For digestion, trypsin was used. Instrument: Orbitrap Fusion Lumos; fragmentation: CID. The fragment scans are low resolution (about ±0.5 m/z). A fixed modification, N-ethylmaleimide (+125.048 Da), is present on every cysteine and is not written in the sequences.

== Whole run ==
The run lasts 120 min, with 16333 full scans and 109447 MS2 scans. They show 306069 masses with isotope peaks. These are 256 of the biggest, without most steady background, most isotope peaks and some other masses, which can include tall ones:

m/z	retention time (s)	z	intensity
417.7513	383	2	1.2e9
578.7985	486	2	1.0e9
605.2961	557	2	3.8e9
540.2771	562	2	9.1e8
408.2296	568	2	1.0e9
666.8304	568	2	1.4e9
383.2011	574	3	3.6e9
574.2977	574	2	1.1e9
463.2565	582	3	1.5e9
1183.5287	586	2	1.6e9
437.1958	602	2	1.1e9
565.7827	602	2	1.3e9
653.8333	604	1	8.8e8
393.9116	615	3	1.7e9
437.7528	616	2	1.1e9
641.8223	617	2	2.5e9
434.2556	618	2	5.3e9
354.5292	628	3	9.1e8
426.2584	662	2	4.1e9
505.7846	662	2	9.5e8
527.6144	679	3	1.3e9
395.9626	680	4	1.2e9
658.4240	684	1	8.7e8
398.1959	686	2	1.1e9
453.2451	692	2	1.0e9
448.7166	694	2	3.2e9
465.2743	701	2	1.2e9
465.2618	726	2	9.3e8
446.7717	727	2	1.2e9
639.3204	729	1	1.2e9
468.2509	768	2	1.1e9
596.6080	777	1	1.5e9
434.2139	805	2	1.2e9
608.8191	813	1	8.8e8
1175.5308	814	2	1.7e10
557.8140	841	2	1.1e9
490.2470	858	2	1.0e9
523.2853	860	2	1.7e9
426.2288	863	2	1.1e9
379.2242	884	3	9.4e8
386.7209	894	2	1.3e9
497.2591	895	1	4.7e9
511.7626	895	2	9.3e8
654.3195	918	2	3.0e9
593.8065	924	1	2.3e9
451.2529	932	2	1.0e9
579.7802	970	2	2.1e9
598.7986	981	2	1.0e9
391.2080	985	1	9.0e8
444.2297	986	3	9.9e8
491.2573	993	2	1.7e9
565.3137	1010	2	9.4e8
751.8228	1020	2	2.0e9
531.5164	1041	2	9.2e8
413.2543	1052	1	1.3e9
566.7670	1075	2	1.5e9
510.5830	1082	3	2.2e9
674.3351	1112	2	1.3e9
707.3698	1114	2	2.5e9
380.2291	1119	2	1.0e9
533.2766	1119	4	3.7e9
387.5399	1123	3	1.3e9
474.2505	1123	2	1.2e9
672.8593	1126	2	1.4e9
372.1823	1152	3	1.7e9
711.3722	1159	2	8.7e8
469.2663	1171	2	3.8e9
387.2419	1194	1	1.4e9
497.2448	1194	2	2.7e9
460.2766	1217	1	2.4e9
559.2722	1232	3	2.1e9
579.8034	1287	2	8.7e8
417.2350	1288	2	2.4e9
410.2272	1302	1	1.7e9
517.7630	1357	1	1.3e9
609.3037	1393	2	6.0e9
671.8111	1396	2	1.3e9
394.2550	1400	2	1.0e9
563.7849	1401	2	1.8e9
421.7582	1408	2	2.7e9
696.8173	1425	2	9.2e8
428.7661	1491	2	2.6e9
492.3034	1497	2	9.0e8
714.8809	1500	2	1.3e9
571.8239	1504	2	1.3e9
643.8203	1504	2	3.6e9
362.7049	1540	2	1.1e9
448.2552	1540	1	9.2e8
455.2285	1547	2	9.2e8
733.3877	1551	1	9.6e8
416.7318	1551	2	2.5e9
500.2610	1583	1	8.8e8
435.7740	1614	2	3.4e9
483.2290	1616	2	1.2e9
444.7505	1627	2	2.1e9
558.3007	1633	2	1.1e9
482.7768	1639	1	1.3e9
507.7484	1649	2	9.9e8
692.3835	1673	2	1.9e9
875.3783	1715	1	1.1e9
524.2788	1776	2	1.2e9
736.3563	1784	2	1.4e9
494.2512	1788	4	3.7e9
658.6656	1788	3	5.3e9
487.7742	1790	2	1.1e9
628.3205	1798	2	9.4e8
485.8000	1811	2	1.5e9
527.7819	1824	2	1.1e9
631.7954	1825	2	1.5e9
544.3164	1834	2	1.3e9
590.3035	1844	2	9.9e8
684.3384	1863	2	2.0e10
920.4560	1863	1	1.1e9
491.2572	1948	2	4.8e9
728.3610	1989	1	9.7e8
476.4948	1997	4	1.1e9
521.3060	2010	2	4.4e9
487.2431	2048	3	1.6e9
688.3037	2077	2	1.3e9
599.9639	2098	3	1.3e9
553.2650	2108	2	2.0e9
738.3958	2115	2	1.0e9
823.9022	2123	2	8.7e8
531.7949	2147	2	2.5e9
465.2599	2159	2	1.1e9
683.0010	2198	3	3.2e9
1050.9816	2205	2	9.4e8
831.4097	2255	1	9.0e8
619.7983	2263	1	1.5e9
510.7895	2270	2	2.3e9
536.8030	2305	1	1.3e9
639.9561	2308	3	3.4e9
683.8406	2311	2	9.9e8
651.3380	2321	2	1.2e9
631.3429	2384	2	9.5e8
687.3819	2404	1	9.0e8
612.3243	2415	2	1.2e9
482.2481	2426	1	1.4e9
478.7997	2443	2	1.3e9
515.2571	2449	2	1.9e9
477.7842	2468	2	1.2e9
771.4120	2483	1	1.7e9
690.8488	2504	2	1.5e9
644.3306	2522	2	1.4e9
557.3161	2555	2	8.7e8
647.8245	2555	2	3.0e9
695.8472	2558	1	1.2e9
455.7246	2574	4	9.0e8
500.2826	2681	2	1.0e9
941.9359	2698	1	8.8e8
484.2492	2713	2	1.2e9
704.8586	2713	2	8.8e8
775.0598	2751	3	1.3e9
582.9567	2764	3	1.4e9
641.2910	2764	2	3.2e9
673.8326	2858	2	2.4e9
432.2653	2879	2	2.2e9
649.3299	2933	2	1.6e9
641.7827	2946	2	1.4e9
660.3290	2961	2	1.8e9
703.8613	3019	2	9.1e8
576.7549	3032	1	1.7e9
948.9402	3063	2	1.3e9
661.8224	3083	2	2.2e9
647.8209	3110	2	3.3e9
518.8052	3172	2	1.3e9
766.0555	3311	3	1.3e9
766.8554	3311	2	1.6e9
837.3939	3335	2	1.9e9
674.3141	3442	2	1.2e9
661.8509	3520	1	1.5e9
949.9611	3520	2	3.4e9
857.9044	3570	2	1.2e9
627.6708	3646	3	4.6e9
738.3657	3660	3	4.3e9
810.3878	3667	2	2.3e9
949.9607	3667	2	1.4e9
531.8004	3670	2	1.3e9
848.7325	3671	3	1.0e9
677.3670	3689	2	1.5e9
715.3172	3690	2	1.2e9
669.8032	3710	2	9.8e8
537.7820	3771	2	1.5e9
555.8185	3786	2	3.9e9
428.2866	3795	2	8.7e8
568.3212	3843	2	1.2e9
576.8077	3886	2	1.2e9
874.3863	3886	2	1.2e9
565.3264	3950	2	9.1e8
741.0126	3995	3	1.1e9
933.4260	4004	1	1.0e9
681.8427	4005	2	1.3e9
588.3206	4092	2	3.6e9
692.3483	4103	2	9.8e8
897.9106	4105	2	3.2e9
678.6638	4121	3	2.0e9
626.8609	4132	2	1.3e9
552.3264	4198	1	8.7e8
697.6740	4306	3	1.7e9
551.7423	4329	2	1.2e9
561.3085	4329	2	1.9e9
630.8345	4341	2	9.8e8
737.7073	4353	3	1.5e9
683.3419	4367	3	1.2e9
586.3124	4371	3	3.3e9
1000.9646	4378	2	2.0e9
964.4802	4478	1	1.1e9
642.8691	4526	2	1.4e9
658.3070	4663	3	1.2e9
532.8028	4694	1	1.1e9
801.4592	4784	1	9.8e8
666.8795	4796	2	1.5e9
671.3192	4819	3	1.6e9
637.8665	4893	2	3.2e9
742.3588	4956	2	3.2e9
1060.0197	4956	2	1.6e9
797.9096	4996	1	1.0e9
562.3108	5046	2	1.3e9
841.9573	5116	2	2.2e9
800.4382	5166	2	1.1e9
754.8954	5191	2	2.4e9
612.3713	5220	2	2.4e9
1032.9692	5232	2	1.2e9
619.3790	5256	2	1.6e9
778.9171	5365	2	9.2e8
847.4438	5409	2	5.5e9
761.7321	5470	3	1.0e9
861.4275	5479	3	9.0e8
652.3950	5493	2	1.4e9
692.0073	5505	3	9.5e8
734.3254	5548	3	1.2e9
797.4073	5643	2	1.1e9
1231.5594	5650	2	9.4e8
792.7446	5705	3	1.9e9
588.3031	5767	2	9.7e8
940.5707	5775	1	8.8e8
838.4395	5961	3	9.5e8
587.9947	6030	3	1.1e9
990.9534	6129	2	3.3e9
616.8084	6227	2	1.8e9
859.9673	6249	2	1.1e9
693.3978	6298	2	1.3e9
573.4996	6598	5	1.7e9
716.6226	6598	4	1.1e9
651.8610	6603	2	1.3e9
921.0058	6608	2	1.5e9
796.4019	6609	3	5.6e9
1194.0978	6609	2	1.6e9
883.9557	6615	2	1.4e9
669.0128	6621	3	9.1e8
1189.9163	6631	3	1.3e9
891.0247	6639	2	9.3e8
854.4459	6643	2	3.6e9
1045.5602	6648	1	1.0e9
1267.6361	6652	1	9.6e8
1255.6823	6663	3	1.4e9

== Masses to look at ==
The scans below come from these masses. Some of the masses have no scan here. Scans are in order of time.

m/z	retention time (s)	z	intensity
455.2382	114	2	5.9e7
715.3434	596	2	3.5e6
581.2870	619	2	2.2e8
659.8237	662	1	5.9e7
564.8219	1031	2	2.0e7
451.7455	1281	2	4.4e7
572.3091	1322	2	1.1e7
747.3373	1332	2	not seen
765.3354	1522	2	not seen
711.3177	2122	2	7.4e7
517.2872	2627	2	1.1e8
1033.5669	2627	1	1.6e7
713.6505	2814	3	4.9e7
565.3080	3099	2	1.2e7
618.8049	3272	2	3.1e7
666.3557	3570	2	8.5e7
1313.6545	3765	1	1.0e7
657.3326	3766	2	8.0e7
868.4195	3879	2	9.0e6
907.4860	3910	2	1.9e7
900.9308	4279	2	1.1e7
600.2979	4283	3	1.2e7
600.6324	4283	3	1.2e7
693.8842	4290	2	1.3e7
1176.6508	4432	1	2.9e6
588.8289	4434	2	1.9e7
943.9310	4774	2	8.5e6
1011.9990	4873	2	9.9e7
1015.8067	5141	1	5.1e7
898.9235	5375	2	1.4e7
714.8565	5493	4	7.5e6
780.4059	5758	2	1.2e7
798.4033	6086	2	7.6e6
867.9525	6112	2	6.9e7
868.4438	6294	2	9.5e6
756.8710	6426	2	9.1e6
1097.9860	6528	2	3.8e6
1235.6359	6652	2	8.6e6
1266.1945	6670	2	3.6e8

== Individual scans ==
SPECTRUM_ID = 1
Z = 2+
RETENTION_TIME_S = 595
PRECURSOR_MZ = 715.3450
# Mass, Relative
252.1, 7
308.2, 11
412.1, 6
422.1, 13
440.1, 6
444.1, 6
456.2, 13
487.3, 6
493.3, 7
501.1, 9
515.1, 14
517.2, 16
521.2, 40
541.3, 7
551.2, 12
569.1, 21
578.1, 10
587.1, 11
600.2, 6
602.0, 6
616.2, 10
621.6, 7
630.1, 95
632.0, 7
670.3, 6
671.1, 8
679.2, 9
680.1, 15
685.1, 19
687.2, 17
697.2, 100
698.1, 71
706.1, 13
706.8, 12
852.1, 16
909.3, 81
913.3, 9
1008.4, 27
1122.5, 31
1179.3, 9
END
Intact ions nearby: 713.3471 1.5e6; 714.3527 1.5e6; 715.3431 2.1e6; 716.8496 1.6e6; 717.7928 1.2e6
Ion assignments:
y4: 517.2
y8: 909.3
y9: 1008.4
y10: 1122.5
y11^2: 630.1
b3: 308.2
b4: 422.1
b5: 521.2
b6: 578.1
b9: 913.3
a5: 493.3
parent-H2O^2: 706.1
Sequence: AVHNVGGYDNVER, 99%

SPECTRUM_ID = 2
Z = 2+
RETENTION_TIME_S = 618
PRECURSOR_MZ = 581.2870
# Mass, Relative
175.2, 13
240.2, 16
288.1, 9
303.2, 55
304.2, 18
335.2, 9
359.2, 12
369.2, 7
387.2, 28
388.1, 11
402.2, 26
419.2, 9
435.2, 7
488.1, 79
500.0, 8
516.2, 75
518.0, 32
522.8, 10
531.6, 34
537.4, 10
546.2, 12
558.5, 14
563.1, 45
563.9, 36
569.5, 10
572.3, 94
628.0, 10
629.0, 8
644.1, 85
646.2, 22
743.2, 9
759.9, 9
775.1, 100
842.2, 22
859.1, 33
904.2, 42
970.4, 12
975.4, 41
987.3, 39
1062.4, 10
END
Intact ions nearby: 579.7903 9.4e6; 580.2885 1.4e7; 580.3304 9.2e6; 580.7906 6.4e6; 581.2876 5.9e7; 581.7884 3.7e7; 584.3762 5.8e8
Ion assignments:
y1: 175.2
y2: 303.2
y3: 402.2
y4: 516.2
y5: 644.1
y6: 775.1
y7: 904.2
y8: 975.4
y8^2: 488.1
y9: 1062.4
y9^2: 531.6
b4: 387.2
b5: 518.0
b6: 646.2
b8: 859.1
b9: 987.3
y9-H2O^2: 522.8
b3-H2O: 240.2
b4-H2O: 369.2
b5-H2O: 500.0
b7-NH3: 743.2
b8-NH3: 842.2
b9-NH3: 970.4
a4: 359.2
parent-H2O^2: 572.3
Sequence: VSAEMQNVQR, 99%

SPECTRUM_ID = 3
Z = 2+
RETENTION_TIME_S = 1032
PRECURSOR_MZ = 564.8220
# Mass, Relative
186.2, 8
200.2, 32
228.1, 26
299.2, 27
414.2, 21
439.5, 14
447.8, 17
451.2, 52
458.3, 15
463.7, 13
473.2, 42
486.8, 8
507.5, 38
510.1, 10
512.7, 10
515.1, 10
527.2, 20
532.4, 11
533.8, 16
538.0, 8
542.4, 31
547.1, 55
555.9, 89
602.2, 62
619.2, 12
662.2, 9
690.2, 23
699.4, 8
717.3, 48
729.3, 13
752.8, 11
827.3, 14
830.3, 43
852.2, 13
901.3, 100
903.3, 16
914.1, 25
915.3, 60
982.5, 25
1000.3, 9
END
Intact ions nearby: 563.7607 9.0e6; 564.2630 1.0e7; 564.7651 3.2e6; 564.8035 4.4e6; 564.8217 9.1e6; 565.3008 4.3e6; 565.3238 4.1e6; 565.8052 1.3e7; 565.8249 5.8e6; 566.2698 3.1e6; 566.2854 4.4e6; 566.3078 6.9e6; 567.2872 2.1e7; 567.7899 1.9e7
Ion assignments:
y4: 473.2
y5: 602.2
y6: 717.3
y7: 830.3
y8: 901.3
y8^2: 451.2
y9^2: 507.5
b2: 228.1
b3: 299.2
b5: 527.2
b9: 982.5
b5-NH3: 510.1
parent-H2O^2: 555.9
Sequence: NIALDEGIRK, 99%

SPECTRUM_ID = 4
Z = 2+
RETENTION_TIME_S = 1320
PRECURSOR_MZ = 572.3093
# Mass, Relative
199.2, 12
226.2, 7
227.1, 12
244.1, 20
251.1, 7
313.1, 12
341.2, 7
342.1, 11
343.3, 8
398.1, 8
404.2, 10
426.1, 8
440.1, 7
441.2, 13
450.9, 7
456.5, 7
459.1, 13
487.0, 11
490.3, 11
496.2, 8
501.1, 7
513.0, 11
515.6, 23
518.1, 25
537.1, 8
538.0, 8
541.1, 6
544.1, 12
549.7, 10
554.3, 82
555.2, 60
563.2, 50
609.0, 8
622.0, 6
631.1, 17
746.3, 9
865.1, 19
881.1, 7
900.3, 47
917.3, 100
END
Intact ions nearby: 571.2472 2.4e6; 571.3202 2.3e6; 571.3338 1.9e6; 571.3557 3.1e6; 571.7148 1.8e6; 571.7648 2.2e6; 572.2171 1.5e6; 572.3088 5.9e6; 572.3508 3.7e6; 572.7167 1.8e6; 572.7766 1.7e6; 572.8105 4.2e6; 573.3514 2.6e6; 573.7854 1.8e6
Ion assignments:
y4: 404.2
y5: 518.1
y6: 631.1
y7: 746.3
y9: 917.3
y9^2: 459.1
y10^2: 515.6
b2: 227.1
b4: 398.1
b5: 513.0
y5-NH3: 501.1
y9-NH3: 900.3
b5-NH3: 496.2
b9-NH3: 881.1
a2: 199.2
parent-H2O^2: 563.2
Sequence: LLGNDLNGTAR, 99%

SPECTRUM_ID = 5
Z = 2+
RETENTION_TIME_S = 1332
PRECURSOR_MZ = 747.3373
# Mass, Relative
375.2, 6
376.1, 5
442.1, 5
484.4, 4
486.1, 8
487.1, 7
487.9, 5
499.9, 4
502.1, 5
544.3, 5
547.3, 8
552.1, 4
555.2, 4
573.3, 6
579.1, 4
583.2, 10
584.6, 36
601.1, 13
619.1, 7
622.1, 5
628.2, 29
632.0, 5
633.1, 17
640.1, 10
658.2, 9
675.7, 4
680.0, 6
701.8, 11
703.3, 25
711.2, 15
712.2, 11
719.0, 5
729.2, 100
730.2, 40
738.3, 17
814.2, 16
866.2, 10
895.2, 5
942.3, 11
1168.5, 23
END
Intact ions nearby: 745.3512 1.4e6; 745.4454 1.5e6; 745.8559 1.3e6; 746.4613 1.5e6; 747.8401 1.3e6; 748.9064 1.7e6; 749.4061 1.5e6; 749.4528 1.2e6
Ion assignments:
y5: 628.2
y7: 814.2
y8: 942.3
y10: 1168.5
y10^2: 584.6
y11^2: 633.1
b4: 552.1
b5: 680.0
b7: 866.2
b6-H2O: 719.0
parent-H2O^2: 738.3
Sequence: CPPEQGEPLNER, 90%

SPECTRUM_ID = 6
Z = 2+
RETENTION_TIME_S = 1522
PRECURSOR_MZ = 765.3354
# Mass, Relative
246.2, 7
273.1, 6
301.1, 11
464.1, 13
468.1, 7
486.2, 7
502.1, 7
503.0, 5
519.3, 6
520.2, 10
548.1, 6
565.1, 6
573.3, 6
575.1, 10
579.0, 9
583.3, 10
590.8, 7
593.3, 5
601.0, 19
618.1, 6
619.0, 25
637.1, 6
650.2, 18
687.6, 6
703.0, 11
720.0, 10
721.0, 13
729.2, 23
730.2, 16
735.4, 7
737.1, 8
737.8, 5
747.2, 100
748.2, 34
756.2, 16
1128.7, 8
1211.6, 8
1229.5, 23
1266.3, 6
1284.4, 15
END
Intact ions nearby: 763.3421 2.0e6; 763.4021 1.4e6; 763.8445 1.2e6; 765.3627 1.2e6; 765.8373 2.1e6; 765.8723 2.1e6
Ion assignments:
y2: 246.2
y9: 1128.7
y10: 1229.5
b2: 301.1
b10: 1284.4
y10-H2O: 1211.6
b10-H2O: 1266.3
a2: 273.1
parent-H2O^2: 756.2
Sequence: HYTYDNEFVDAR, 65%; or another sequence or form, 35%

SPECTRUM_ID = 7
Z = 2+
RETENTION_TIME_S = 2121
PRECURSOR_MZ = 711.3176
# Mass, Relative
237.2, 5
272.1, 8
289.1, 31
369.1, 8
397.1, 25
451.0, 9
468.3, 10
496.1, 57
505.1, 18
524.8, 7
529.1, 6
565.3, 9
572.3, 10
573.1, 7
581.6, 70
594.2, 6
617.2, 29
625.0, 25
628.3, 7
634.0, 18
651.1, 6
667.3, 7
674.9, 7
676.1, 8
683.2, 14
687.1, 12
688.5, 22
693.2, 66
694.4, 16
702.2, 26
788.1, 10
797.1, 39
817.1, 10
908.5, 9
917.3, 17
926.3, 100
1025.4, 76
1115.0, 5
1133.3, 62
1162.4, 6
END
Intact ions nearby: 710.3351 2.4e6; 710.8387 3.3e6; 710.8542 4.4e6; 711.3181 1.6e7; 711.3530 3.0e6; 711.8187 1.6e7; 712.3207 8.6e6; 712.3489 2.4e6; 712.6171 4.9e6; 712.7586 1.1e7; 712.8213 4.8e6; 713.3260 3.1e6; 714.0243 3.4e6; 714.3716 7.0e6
Ion assignments:
y2: 289.1
y4: 505.1
y5: 634.0
y6: 797.1
y7: 926.3
y8: 1025.4
y9: 1162.4
y9^2: 581.6
b4: 397.1
b5: 496.1
b6: 625.0
b7: 788.1
b8: 917.3
b10: 1133.3
y2-NH3: 272.1
a4: 369.1
y10^2 or y5-NH3: 617.2
parent-H2O^2: 702.2
Sequence: STAHVEYETDNR, 99%

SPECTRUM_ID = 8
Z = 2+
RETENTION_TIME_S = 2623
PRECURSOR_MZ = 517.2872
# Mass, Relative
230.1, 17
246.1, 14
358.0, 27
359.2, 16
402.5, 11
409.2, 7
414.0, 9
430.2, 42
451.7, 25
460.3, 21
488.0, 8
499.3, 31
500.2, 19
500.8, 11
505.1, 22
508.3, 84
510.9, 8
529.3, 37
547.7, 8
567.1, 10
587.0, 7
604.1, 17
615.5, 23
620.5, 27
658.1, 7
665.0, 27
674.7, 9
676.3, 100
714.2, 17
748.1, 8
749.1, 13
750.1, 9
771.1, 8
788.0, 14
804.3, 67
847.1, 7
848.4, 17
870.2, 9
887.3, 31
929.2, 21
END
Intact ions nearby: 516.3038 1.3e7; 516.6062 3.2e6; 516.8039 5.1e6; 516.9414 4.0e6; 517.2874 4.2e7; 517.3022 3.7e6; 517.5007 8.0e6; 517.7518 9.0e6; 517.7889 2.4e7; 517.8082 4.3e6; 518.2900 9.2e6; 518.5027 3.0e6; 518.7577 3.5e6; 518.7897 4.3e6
Ion assignments:
y2: 246.1
y3: 359.2
y4: 430.2
y5: 529.3
y6: 676.3
y7: 804.3
y7^2: 402.5
y8^2: 460.3
b3: 358.0
b4: 505.1
b5: 604.1
b8: 887.3
b4-NH3: 488.0
b5-NH3: 587.0
b6-NH3: 658.1
parent-H2O^2: 508.3
Sequence: NDQFVALVK, 99%

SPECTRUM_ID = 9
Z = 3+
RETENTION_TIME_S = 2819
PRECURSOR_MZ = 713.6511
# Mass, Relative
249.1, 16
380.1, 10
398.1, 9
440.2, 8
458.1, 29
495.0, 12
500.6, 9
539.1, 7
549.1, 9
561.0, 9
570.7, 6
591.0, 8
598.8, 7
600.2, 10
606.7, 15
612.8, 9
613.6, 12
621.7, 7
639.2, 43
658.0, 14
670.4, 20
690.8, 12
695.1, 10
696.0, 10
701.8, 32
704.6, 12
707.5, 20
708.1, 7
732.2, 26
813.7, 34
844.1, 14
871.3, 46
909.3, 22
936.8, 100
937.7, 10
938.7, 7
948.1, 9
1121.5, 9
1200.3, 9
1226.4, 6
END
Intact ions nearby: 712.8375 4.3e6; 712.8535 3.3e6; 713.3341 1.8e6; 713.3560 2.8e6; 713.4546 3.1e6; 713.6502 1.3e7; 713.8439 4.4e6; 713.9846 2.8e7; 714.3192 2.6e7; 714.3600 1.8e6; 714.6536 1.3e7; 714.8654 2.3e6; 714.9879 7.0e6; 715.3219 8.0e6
Ion assignments:
y8: 909.3
y10: 1121.5
y11^2: 639.2
y12^2: 732.2
y13^2: 813.7
y14^2: 871.3
y15^2: 936.8
b3: 398.1
b2-H2O: 249.1
b3-H2O: 380.1
b9-H2O^2: 606.7
Sequence: EHMDYWRPDNPGAYYPK, 99%

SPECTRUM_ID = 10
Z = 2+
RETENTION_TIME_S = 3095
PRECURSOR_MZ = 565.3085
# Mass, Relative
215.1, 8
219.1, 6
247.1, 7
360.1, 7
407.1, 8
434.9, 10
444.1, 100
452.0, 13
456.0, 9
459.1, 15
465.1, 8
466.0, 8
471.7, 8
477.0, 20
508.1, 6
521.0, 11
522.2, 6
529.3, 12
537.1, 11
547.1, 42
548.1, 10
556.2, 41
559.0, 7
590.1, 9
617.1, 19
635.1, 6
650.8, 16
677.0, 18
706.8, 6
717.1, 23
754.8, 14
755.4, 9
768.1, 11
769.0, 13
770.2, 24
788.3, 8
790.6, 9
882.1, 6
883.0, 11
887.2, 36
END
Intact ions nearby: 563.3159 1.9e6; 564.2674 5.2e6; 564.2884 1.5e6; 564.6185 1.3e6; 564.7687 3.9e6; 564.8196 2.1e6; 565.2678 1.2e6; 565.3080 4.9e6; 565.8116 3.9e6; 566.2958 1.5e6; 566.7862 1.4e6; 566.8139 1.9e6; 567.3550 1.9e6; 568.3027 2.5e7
Ion assignments:
y5: 477.0
y6: 590.1
y7: 677.0
y9: 887.2
y9^2: 444.1
b7: 768.1
y5-H2O: 459.1
b4-H2O: 434.9
b6-H2O: 635.1
a2: 215.1
parent-H2O^2: 556.2
Sequence: ELPISIDASGK, 90%

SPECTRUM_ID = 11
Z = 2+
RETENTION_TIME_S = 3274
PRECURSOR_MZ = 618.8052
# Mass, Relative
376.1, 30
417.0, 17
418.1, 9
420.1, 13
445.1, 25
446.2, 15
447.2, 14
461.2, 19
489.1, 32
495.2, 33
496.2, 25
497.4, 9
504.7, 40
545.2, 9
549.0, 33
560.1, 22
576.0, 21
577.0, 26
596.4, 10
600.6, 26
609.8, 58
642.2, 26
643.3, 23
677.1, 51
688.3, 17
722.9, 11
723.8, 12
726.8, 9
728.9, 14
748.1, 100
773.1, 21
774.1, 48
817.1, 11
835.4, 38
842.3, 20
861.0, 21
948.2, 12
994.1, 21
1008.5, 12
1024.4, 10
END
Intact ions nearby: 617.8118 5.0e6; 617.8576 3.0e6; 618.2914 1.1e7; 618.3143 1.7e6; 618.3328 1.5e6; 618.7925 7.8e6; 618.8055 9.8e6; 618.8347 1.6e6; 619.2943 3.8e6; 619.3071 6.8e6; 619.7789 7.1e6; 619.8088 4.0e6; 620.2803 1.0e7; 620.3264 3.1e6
Ion assignments:
y3: 420.1
y4: 549.0
y5: 677.1
y6: 748.1
y7: 861.0
y8: 1008.5
y8^2: 504.7
b3: 376.1
b4: 489.1
b5: 560.1
b6: 688.3
b7: 817.1
b8: 948.2
a4: 461.2
parent-H2O^2: 609.8
Sequence: LDFIAQEMNR, 99%

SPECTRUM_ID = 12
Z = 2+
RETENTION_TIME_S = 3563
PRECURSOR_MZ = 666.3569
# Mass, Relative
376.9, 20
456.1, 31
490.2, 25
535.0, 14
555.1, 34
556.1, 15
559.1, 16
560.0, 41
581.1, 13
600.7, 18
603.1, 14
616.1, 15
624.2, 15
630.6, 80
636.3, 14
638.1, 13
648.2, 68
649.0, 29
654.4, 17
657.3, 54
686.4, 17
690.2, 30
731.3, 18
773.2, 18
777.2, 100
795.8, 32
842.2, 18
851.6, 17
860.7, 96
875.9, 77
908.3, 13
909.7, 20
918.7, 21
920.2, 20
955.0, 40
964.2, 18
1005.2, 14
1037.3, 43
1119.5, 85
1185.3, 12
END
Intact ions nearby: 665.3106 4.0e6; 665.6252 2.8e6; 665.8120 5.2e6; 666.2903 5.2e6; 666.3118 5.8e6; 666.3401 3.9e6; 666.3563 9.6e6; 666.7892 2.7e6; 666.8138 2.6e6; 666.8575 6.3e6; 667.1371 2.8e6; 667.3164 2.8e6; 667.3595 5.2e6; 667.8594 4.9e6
Ion assignments:
y3: 376.9
y4: 490.2
y5: 603.1
y6: 690.2
y7: 777.2
y9: 1005.2
y10: 1119.5
y10^2: 560.0
b4: 456.1
b5: 555.1
b8: 842.2
b11: 1185.3
b6-H2O: 624.2
parent-H2O^2: 657.3
b5 iso1: 556.1
Sequence: IVNEVSSLIDDK, 99%

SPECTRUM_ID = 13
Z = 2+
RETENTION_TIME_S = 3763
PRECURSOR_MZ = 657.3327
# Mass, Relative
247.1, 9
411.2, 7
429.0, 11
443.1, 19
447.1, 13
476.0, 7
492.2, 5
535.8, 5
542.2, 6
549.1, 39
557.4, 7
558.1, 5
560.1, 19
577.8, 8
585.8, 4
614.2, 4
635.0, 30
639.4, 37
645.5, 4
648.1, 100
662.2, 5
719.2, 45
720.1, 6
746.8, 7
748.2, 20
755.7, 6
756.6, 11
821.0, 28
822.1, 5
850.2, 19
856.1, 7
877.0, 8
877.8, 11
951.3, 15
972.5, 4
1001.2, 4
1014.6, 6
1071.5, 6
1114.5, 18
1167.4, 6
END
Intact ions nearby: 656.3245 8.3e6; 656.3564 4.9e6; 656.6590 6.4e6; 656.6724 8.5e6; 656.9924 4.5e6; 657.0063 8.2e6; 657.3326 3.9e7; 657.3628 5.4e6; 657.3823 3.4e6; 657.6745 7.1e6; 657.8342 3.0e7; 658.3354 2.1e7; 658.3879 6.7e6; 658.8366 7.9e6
Ion assignments:
y4: 492.2
y5: 549.1
y6: 662.2
y7: 719.2
y8: 850.2
y9: 951.3
y9^2: 476.0
y10: 1114.5
b4-NH3: 447.1
b6-NH3: 635.0
b7-NH3: 748.2
parent-H2O^2: 648.1
y7 iso1: 720.1
Sequence: QAYTMGIGTIMK, 99%

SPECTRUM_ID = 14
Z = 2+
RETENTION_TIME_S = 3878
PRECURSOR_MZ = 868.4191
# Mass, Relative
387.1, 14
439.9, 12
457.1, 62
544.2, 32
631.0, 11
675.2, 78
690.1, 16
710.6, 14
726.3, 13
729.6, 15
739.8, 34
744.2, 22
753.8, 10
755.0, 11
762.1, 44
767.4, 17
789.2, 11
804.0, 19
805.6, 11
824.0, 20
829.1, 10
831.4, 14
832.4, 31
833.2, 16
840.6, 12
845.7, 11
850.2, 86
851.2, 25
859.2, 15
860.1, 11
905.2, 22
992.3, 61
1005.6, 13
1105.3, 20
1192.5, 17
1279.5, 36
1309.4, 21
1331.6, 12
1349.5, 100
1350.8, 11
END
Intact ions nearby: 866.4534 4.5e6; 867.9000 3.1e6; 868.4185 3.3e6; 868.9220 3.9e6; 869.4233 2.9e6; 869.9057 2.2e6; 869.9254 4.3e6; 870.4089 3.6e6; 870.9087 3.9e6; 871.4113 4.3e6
Ion assignments:
y4: 457.1
y5: 544.2
y6: 675.2
y8: 905.2
y9: 992.3
y10: 1105.3
y12: 1349.5
y13^2: 739.8
b4: 387.1
b7: 744.2
b8: 831.4
b11: 1192.5
b12: 1279.5
y12-H2O: 1331.6
b7-H2O: 726.3
parent-H2O^2: 859.2
Sequence: SAVEPFISTEMSPANR, 99%

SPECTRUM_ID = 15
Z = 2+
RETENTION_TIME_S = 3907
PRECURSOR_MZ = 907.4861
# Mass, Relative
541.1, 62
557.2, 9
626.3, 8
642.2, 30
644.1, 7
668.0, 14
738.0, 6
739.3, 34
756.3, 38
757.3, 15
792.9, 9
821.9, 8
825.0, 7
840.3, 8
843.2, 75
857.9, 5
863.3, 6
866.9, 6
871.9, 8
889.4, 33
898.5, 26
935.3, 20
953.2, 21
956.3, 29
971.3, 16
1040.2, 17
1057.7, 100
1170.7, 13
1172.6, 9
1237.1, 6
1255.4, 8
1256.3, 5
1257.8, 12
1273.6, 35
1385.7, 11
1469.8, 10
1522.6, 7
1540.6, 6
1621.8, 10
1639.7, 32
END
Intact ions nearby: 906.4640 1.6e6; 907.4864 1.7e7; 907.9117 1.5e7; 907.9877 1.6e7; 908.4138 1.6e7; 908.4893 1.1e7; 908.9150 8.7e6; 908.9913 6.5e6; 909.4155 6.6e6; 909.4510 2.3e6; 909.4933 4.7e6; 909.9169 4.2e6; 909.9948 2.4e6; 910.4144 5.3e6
Ion assignments:
y5: 541.1
y6: 642.2
y7: 756.3
y8: 843.2
y9: 956.3
y10: 1057.7
y11: 1170.7
y12: 1257.8
y14: 1385.7
y17^2: 871.9
b6: 557.2
b7: 644.1
b10: 971.3
b12: 1172.6
b13: 1273.6
b15: 1469.8
b16: 1540.6
b17: 1639.7
b7-H2O: 626.3
b8-H2O: 739.3
b9-H2O: 840.3
b10-H2O: 953.2
b13-H2O: 1255.4
b16-H2O: 1522.6
b17-H2O: 1621.8
parent-H2O^2: 898.5
b13-H2O iso1: 1256.3
Sequence: AVEEGASITLSNTPVAVR, 99%

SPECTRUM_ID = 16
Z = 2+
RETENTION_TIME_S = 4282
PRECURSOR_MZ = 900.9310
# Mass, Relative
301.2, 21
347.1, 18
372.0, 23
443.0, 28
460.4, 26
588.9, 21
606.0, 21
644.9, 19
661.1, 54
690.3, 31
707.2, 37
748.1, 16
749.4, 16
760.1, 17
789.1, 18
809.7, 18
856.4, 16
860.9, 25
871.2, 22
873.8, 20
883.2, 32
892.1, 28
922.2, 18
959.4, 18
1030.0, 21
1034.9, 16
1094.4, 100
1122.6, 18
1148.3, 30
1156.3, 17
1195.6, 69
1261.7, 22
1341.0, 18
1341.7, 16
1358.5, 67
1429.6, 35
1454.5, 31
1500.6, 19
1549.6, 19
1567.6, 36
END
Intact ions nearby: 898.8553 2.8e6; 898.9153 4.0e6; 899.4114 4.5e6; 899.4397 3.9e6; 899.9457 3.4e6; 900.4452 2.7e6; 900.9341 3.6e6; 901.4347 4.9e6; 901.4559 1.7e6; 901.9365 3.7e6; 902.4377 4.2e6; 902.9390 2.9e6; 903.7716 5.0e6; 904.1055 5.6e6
Ion assignments:
y3: 347.1
y4: 460.4
y10: 1094.4
y11: 1195.6
y12: 1358.5
y13: 1429.6
y14: 1500.6
b2: 301.2
b3: 372.0
b4: 443.0
b6: 707.2
b10: 1156.3
b13: 1454.5
b14: 1567.6
b14-H2O: 1549.6
parent-H2O^2: 892.1
Sequence: NWAAYTGDNYGQILSK, 99%

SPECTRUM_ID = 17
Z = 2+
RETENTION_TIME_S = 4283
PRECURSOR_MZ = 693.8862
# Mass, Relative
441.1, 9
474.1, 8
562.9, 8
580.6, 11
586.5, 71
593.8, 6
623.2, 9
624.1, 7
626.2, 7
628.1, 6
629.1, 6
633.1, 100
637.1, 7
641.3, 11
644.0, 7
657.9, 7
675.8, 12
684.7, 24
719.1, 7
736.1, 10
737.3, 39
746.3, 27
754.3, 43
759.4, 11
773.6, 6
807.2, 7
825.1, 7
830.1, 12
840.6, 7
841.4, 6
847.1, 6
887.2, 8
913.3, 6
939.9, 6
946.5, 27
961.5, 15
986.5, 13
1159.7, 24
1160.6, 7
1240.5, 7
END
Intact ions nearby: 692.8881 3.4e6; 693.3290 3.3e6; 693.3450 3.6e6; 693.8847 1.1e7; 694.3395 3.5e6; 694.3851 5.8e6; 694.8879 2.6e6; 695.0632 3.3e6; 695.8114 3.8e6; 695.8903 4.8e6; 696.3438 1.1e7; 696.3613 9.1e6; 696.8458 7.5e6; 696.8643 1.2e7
Ion assignments:
y5: 633.1
y6: 746.3
y8: 946.5
y11: 1159.7
y11^2: 580.6
b5: 441.1
b7: 641.3
b8: 754.3
b12: 1240.5
b7-H2O: 623.2
b8-H2O: 736.1
b8-NH3: 737.3
parent-H2O^2: 684.7
y11 iso1: 1160.6
Sequence: NIGGVSILPPYEK, 80%; or another sequence or form, 20%

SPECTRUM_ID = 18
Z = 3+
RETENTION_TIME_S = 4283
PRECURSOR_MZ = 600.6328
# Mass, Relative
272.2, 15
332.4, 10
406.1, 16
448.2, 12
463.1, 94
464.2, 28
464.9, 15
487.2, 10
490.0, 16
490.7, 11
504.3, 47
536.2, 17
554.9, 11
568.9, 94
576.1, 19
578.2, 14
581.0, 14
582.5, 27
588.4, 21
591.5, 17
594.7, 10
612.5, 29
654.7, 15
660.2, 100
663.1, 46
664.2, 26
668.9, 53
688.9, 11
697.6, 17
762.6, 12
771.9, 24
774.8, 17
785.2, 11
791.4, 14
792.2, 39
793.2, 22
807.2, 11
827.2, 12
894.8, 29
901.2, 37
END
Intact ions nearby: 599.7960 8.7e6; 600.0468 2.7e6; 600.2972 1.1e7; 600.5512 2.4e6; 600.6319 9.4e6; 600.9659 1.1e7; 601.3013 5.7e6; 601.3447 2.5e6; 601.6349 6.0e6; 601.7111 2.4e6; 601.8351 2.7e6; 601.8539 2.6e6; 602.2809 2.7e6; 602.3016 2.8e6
Ion assignments:
y4: 406.1
y5: 463.1
y6: 576.1
y7: 663.1
y8: 792.2
b8^2: 504.3
b9^2: 568.9
b10^2: 612.5
b11^2: 668.9
b14^2: 791.4
b15^2: 827.2
b12^2 or y13-H2O^2: 697.6
y5 iso1: 464.2
y7 iso1: 664.2
y8 iso1: 793.2
Sequence: AWEHIQEIESLGGMAK at M+1, 99%

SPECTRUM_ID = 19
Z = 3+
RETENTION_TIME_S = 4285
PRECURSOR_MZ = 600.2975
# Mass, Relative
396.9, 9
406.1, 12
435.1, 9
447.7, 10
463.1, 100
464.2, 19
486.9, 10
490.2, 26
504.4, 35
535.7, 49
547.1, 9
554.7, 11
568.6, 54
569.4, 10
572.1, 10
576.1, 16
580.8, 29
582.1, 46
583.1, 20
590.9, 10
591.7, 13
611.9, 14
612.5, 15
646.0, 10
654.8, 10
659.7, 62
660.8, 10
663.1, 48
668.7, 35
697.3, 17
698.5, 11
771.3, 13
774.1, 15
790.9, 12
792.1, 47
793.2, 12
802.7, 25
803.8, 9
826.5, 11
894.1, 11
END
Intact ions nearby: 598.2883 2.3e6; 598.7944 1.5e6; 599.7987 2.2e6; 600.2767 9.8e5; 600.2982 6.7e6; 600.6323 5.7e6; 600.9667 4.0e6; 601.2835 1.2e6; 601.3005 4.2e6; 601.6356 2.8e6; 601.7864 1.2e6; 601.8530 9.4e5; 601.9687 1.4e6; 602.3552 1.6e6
Ion assignments:
y4: 406.1
y5: 463.1
y6: 576.1
y7: 663.1
y8: 792.1
y8^2: 396.9
y11^2: 582.1
y14^2: 771.3
b7: 894.1
b7^2: 447.7
b8^2: 504.4
b9^2: 568.6
b10^2: 612.5
b11^2: 668.7
b12^2: 697.3
b11-H2O^2: 659.7
y5 iso1: 464.2
y8 iso1: 793.2
Sequence: AWEHIQEIESLGGMAK, 99%

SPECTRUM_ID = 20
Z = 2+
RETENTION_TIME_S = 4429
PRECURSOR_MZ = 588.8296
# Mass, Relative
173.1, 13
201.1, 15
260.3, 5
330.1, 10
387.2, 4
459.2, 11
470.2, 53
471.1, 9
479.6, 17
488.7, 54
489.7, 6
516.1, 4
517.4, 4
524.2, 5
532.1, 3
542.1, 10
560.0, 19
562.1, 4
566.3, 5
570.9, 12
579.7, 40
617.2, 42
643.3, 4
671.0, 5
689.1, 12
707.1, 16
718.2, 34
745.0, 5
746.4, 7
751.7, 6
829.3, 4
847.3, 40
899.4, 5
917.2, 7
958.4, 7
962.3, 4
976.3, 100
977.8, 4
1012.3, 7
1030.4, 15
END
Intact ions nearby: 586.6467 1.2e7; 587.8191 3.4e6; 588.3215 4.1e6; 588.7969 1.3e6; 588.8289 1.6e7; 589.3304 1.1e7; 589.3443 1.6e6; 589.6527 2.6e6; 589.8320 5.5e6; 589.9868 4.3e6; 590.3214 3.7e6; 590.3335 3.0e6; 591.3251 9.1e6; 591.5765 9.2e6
Ion assignments:
y4: 470.2
y5: 617.2
y6: 718.2
y7: 847.3
y8: 976.3
y8^2: 488.7
b2: 201.1
b3: 330.1
b4: 459.2
b5: 560.0
b6: 707.1
b8: 917.2
b9: 1030.4
y7-H2O: 829.3
y8-H2O: 958.4
y8-H2O^2: 479.6
b5-H2O: 542.1
b6-H2O: 689.1
b8-H2O: 899.4
b9-H2O: 1012.3
a2: 173.1
a5: 532.1
parent-H2O^2: 579.7
y4 iso1: 471.1
Sequence: SIEETFPILK, 99%

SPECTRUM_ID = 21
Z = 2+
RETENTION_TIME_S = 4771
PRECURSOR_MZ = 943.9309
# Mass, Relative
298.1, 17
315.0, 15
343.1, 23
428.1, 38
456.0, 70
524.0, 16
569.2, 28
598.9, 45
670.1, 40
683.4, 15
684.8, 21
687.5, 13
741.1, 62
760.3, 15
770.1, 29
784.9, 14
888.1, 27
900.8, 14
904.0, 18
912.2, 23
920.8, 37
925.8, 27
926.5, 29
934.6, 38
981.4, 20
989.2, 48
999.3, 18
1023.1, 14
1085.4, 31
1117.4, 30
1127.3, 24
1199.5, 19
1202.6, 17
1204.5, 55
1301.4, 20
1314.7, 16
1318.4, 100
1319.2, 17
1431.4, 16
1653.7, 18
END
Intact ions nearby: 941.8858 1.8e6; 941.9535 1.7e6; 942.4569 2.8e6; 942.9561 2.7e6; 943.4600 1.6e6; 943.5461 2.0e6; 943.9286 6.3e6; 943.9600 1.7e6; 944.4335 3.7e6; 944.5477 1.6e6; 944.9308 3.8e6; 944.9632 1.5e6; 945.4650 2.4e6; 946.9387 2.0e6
Ion assignments:
y4: 598.9
y5: 670.1
y6: 741.1
y7: 888.1
y8: 989.2
y9: 1117.4
y10: 1204.5
y11: 1318.4
y12: 1431.4
b2: 343.1
b3: 456.0
b4: 569.2
b6: 770.1
b8: 999.3
b13: 1653.7
y11-NH3: 1301.4
b8-H2O: 981.4
b10-H2O: 1199.5
a2: 315.0
a3: 428.1
parent-H2O^2: 934.6
y11 iso1: 1319.2
Sequence: CNIINSQTFAACHSK, 99%

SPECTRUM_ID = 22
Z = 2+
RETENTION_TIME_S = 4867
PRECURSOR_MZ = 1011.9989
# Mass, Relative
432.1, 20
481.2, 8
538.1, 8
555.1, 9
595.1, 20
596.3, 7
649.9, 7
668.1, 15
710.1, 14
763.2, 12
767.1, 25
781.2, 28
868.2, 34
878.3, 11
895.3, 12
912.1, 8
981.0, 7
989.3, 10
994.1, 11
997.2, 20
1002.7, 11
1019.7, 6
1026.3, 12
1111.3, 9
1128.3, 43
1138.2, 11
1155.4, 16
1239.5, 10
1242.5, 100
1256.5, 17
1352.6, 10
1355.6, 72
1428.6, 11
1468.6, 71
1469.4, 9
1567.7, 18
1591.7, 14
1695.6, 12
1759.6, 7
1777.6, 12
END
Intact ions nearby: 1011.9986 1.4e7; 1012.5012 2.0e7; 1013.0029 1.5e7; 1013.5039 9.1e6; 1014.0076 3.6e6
Ion assignments:
y4: 432.1
y5: 595.1
y6: 710.1
y7: 767.1
y8: 868.2
y9: 997.2
y10: 1128.3
y11: 1242.5
y12: 1355.6
y13: 1468.6
y14: 1567.7
y16: 1695.6
b7: 555.1
b8: 668.1
b9: 781.2
b10: 895.3
b11: 1026.3
b12: 1155.4
b13: 1256.5
b15: 1428.6
b16: 1591.7
b18: 1777.6
y10-NH3: 1111.3
b7-NH3: 538.1
b9-H2O: 763.2
b10-NH3: 878.3
b13-NH3: 1239.5
b18-H2O: 1759.6
parent-H2O^2: 1002.7
y5 iso1: 596.3
y13 iso1: 1469.4
Sequence: GQAAGAVLLNMETGDYSVAR, 99%

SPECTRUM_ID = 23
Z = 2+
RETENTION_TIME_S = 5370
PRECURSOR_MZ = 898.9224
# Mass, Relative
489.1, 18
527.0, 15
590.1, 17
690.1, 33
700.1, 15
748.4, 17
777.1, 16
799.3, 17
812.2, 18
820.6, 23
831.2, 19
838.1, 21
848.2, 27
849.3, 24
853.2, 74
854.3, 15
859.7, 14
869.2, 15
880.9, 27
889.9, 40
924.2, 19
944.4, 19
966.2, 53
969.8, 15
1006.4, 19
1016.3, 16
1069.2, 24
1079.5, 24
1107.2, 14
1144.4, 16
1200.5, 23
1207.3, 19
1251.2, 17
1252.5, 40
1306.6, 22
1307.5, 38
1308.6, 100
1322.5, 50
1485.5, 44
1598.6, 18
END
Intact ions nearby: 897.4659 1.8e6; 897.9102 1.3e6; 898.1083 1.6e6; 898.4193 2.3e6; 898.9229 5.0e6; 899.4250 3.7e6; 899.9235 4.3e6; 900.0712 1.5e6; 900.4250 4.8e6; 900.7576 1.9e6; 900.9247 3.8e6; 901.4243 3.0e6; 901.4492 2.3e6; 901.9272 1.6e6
Ion assignments:
y5: 690.1
y6: 853.2
y7: 966.2
y9: 1207.3
y10: 1322.5
y11: 1485.5
y12: 1598.6
y13^2: 848.2
b5: 590.1
b7: 831.2
b8: 944.4
b6-H2O: 700.1
a10: 1307.5
y8 or a9: 1079.5
parent-H2O^2: 889.9
y6 iso1: 854.3
Sequence: TPLYDQIIYCEGEK, 99%

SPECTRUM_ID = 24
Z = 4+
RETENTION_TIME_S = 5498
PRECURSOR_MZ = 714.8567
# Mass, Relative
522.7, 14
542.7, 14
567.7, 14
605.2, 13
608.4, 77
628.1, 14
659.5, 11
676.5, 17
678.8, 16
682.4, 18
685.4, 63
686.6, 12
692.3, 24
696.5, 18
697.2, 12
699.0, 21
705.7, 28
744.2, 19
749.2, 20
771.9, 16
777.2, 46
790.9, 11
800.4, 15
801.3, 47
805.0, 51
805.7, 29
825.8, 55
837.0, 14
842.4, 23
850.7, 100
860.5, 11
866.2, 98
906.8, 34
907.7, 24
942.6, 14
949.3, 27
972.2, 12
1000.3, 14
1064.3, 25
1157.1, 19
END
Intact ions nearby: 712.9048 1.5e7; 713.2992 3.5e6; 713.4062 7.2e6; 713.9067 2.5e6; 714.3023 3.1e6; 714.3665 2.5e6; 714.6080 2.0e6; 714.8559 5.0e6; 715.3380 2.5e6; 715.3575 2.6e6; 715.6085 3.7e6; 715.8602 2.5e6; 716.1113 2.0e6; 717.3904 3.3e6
Ion assignments:
y14^2: 801.3
y15^2: 850.7
y16^2: 906.8
y16^3: 605.2
y17^2: 942.6
y18^2: 1000.3
y20^2: 1064.3
y22^2: 1157.1
y22^3: 771.9
y23^3: 805.0
y25^3: 866.2
b14^2: 685.4
b21^3: 692.3
Sequence: MQALVDAGADAIVIDTAHGHSMYVIEK at M+1, 98%

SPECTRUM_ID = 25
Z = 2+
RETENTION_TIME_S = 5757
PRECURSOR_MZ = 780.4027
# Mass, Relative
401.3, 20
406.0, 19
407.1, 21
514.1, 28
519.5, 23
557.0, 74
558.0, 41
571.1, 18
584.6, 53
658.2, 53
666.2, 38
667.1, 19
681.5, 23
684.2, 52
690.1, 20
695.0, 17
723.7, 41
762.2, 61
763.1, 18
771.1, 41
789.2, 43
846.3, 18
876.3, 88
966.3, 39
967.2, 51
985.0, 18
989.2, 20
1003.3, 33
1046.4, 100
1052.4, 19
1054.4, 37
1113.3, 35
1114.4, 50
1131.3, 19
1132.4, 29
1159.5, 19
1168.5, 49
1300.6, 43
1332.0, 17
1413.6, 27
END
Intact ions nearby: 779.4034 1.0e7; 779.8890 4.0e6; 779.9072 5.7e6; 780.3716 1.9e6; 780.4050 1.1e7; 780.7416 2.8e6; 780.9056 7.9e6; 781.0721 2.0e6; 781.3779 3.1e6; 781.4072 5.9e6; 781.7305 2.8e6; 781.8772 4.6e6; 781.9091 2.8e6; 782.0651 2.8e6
Ion assignments:
y5: 557.0
y6: 658.2
y7: 789.2
y8: 876.3
y9: 989.2
y10: 1046.4
y11: 1159.5
b4: 401.3
b5: 514.1
b6: 571.1
b7: 684.2
b10: 1003.3
b13: 1300.6
b14: 1413.6
y13^2 or b7-H2O: 666.2
Sequence: DIGDIGLSMTPEAIK, 99%

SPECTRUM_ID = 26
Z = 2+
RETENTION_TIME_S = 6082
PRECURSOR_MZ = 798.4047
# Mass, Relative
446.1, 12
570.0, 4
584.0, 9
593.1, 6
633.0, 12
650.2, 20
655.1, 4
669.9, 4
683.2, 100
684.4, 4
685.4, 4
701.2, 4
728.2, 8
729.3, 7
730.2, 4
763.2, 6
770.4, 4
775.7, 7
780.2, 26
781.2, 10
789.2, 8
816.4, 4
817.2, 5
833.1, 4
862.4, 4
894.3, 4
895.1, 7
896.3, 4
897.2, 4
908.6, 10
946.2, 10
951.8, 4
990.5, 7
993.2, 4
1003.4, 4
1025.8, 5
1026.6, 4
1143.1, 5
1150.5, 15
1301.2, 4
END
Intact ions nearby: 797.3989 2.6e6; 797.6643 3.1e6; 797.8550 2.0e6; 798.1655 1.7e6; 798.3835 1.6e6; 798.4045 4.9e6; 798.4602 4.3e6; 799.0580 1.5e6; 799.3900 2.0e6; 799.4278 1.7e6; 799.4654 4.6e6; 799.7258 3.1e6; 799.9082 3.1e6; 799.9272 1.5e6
Ion assignments:
y4: 446.1
y5: 593.1
y6: 650.2
y7: 763.2
y8: 862.4
y9: 990.5
b8: 946.2
b9: 1003.4
b10: 1150.5
parent-H2O^2: 789.2
Sequence: TDFELQVIGFPSSR, 90%

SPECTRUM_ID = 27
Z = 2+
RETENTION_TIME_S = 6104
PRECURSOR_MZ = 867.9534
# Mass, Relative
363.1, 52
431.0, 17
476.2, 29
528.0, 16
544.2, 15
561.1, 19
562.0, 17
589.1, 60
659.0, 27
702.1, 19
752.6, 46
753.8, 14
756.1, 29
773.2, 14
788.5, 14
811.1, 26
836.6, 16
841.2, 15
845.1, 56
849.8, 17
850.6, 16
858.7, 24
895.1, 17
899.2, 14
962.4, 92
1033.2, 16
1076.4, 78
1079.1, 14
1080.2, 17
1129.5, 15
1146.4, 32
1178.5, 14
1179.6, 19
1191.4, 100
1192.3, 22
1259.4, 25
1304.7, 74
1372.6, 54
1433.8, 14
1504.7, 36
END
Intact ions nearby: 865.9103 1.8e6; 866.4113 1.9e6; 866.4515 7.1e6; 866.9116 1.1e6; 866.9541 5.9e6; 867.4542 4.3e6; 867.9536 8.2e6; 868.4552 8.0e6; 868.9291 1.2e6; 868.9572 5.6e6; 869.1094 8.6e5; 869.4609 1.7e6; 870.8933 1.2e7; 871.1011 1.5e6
Ion assignments:
y3: 363.1
y4: 476.2
y5: 589.1
y6: 702.1
y8: 962.4
y9: 1076.4
y10: 1191.4
y11: 1304.7
y12: 1433.8
y13: 1504.7
y13^2: 752.6
b4: 431.0
b5: 544.2
b6: 659.0
b7: 773.2
b9: 1033.2
b10: 1146.4
b11: 1259.4
b12: 1372.6
b7-NH3: 756.1
b10-NH3: 1129.5
parent-H2O^2: 858.7
y10 iso1: 1192.3
Sequence: MVAELDNPYILITDK, 99%

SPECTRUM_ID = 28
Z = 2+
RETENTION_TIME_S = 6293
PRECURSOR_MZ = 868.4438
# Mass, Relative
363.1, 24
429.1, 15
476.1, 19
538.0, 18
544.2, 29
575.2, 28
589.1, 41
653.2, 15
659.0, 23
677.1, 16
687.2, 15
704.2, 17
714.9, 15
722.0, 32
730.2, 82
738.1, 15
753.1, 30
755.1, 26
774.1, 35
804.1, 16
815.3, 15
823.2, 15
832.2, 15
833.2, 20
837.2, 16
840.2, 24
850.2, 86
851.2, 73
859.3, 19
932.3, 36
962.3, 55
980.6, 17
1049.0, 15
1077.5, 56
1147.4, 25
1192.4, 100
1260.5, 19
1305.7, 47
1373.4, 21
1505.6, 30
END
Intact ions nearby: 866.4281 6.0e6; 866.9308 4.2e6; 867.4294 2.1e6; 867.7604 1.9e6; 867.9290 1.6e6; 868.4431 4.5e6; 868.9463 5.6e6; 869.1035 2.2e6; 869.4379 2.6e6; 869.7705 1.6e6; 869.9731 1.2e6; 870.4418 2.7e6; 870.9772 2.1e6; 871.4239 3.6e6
Against scan 27, this peptide measures about 0.98 Da heavier. Shared peaks include scan 27's b5, b6, y3, y4, y5 and y8.
Ion assignments:
y3: 363.1
y4: 476.1
y5: 589.1
y8: 962.3
y9: 1077.5
y10: 1192.4
y11: 1305.7
y11^2: 653.2
y13: 1505.6
y13^2: 753.1
b5: 544.2
b6: 659.0
b7: 774.1
b10: 1147.4
b11: 1260.5
b12: 1373.4
parent-H2O^2: 859.3
Sequence: MVAELDN(deam)PYILITDK, 99%

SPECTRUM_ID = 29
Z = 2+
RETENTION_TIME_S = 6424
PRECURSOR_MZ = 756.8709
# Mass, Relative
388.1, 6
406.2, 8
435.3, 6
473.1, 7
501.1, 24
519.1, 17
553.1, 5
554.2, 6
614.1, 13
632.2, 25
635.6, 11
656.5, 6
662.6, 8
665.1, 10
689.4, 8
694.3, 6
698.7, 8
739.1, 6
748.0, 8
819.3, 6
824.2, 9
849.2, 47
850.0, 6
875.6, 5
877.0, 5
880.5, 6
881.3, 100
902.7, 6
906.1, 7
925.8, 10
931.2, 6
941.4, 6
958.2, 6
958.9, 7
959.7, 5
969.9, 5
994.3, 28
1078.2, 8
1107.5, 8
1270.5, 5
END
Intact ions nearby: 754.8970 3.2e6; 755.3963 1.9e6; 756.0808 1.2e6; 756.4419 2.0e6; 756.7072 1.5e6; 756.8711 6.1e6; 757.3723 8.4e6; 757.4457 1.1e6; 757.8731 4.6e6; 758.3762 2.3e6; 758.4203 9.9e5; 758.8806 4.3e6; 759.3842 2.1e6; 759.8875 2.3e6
Ion assignments:
y6: 824.2
y7: 881.3
y8: 994.3
y9: 1107.5
y9^2: 554.2
y10: 1270.5
y10^2: 635.6
b3: 406.2
b4: 519.1
b5: 632.2
b6: 689.4
b3-H2O: 388.1
b4-H2O: 501.1
b5-H2O: 614.1
parent-H2O^2: 748.0
Sequence: EIYLIGDFNDWK, 90%

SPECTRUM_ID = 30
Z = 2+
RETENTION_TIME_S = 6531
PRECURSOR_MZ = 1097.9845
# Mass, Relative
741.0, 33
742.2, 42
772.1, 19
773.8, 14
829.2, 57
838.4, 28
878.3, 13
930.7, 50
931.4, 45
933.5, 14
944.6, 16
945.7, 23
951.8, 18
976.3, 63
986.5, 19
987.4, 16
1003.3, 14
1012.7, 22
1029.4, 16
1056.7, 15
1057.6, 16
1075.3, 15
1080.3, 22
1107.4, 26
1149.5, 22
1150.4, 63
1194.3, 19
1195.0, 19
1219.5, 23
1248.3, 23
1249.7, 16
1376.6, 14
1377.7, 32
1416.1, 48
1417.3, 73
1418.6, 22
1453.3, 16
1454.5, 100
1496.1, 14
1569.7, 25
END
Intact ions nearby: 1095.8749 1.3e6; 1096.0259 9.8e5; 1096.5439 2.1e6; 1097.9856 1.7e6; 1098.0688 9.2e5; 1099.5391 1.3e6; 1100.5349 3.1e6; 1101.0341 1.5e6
Ion assignments:
y7: 742.2
y8: 829.2
y9: 976.3
y10: 1107.4
y11: 1194.3
y13: 1454.5
y14: 1569.7
y17^2: 951.8
b6: 741.0
b10: 1219.5
b12: 1453.3
Sequence: YEEGFDPYSMFSPEQIAGK, 99%

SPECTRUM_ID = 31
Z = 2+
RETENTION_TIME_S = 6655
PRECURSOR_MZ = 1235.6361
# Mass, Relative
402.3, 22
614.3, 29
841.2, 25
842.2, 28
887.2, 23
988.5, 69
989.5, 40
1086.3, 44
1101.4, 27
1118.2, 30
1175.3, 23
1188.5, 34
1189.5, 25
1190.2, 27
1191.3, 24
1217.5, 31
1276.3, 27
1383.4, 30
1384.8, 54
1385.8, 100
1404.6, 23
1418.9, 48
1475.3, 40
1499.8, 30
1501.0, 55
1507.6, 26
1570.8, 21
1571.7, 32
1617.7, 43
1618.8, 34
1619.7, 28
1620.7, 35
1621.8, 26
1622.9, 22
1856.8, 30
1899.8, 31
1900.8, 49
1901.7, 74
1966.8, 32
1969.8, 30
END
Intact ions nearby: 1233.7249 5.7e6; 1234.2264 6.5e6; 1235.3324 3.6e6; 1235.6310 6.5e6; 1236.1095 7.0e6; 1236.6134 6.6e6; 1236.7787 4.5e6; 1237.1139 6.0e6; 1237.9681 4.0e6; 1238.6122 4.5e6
Ion assignments:
y3: 402.3
y5: 614.3
y9: 988.5
y11: 1188.5
y13: 1384.8
y14: 1499.8
y15: 1570.8
y9 iso1: 989.5
y11 iso1: 1189.5
Sequence: AWDYAYEADPVSIFGGIIVLNR at M+1, 85%; or another sequence or form, 15%

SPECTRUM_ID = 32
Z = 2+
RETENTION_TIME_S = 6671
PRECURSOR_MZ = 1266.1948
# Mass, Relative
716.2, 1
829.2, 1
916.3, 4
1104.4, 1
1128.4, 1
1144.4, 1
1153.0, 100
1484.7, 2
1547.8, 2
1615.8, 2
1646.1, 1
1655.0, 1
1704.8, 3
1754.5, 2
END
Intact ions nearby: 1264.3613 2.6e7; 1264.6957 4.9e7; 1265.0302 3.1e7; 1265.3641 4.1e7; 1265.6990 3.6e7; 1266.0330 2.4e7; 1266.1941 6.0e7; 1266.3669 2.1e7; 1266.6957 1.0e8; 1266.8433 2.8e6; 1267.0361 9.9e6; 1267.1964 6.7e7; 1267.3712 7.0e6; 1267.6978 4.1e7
Ion assignments:
y7: 916.3
y9: 1128.4
y12: 1484.7
y20^2: 1153.0
b15: 1615.8
Sequence: LLPPPSEELALNELVSLTCLVR, 45%; or LIPPPSEELALNELVSLTCLVR, 45%

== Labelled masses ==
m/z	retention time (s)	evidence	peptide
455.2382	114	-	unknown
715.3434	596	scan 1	AVHNVGGYDNVER
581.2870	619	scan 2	VSAEMQNVQR
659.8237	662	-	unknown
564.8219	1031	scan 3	NIALDEGIRK
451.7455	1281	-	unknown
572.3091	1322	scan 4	LLGNDLNGTAR
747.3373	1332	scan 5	CPPEQGEPLNER
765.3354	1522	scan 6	HYTYDNEFVDAR (uncertain)
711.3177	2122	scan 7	STAHVEYETDNR
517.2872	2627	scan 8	NDQFVALVK
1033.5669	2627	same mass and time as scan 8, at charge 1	NDQFVALVK
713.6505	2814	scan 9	EHMDYWRPDNPGAYYPK
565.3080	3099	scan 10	ELPISIDASGK
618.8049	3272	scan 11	LDFIAQEMNR
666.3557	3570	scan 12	IVNEVSSLIDDK
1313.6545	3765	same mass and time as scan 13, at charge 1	QAYTMGIGTIMK
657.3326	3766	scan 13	QAYTMGIGTIMK
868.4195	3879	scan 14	SAVEPFISTEMSPANR
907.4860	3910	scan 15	AVEEGASITLSNTPVAVR
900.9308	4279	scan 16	NWAAYTGDNYGQILSK
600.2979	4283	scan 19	AWEHIQEIESLGGMAK
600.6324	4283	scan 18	AWEHIQEIESLGGMAK at M+1
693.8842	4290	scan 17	NIGGVSILPPYEK (uncertain)
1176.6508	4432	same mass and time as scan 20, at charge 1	SIEETFPILK
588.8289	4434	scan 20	SIEETFPILK
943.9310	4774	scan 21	CNIINSQTFAACHSK
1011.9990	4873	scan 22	GQAAGAVLLNMETGDYSVAR
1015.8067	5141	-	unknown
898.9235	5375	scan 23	TPLYDQIIYCEGEK
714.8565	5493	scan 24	MQALVDAGADAIVIDTAHGHSMYVIEK at M+1
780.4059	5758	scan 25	DIGDIGLSMTPEAIK
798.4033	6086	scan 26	TDFELQVIGFPSSR
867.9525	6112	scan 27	MVAELDNPYILITDK
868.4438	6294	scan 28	MVAELDN(deam)PYILITDK
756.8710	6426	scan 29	EIYLIGDFNDWK
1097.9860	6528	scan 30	YEEGFDPYSMFSPEQIAGK
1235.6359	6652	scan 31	AWDYAYEADPVSIFGGIIVLNR at M+1
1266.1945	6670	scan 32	LLPPPSEELALNELVSLTCLVR (I or L uncertain)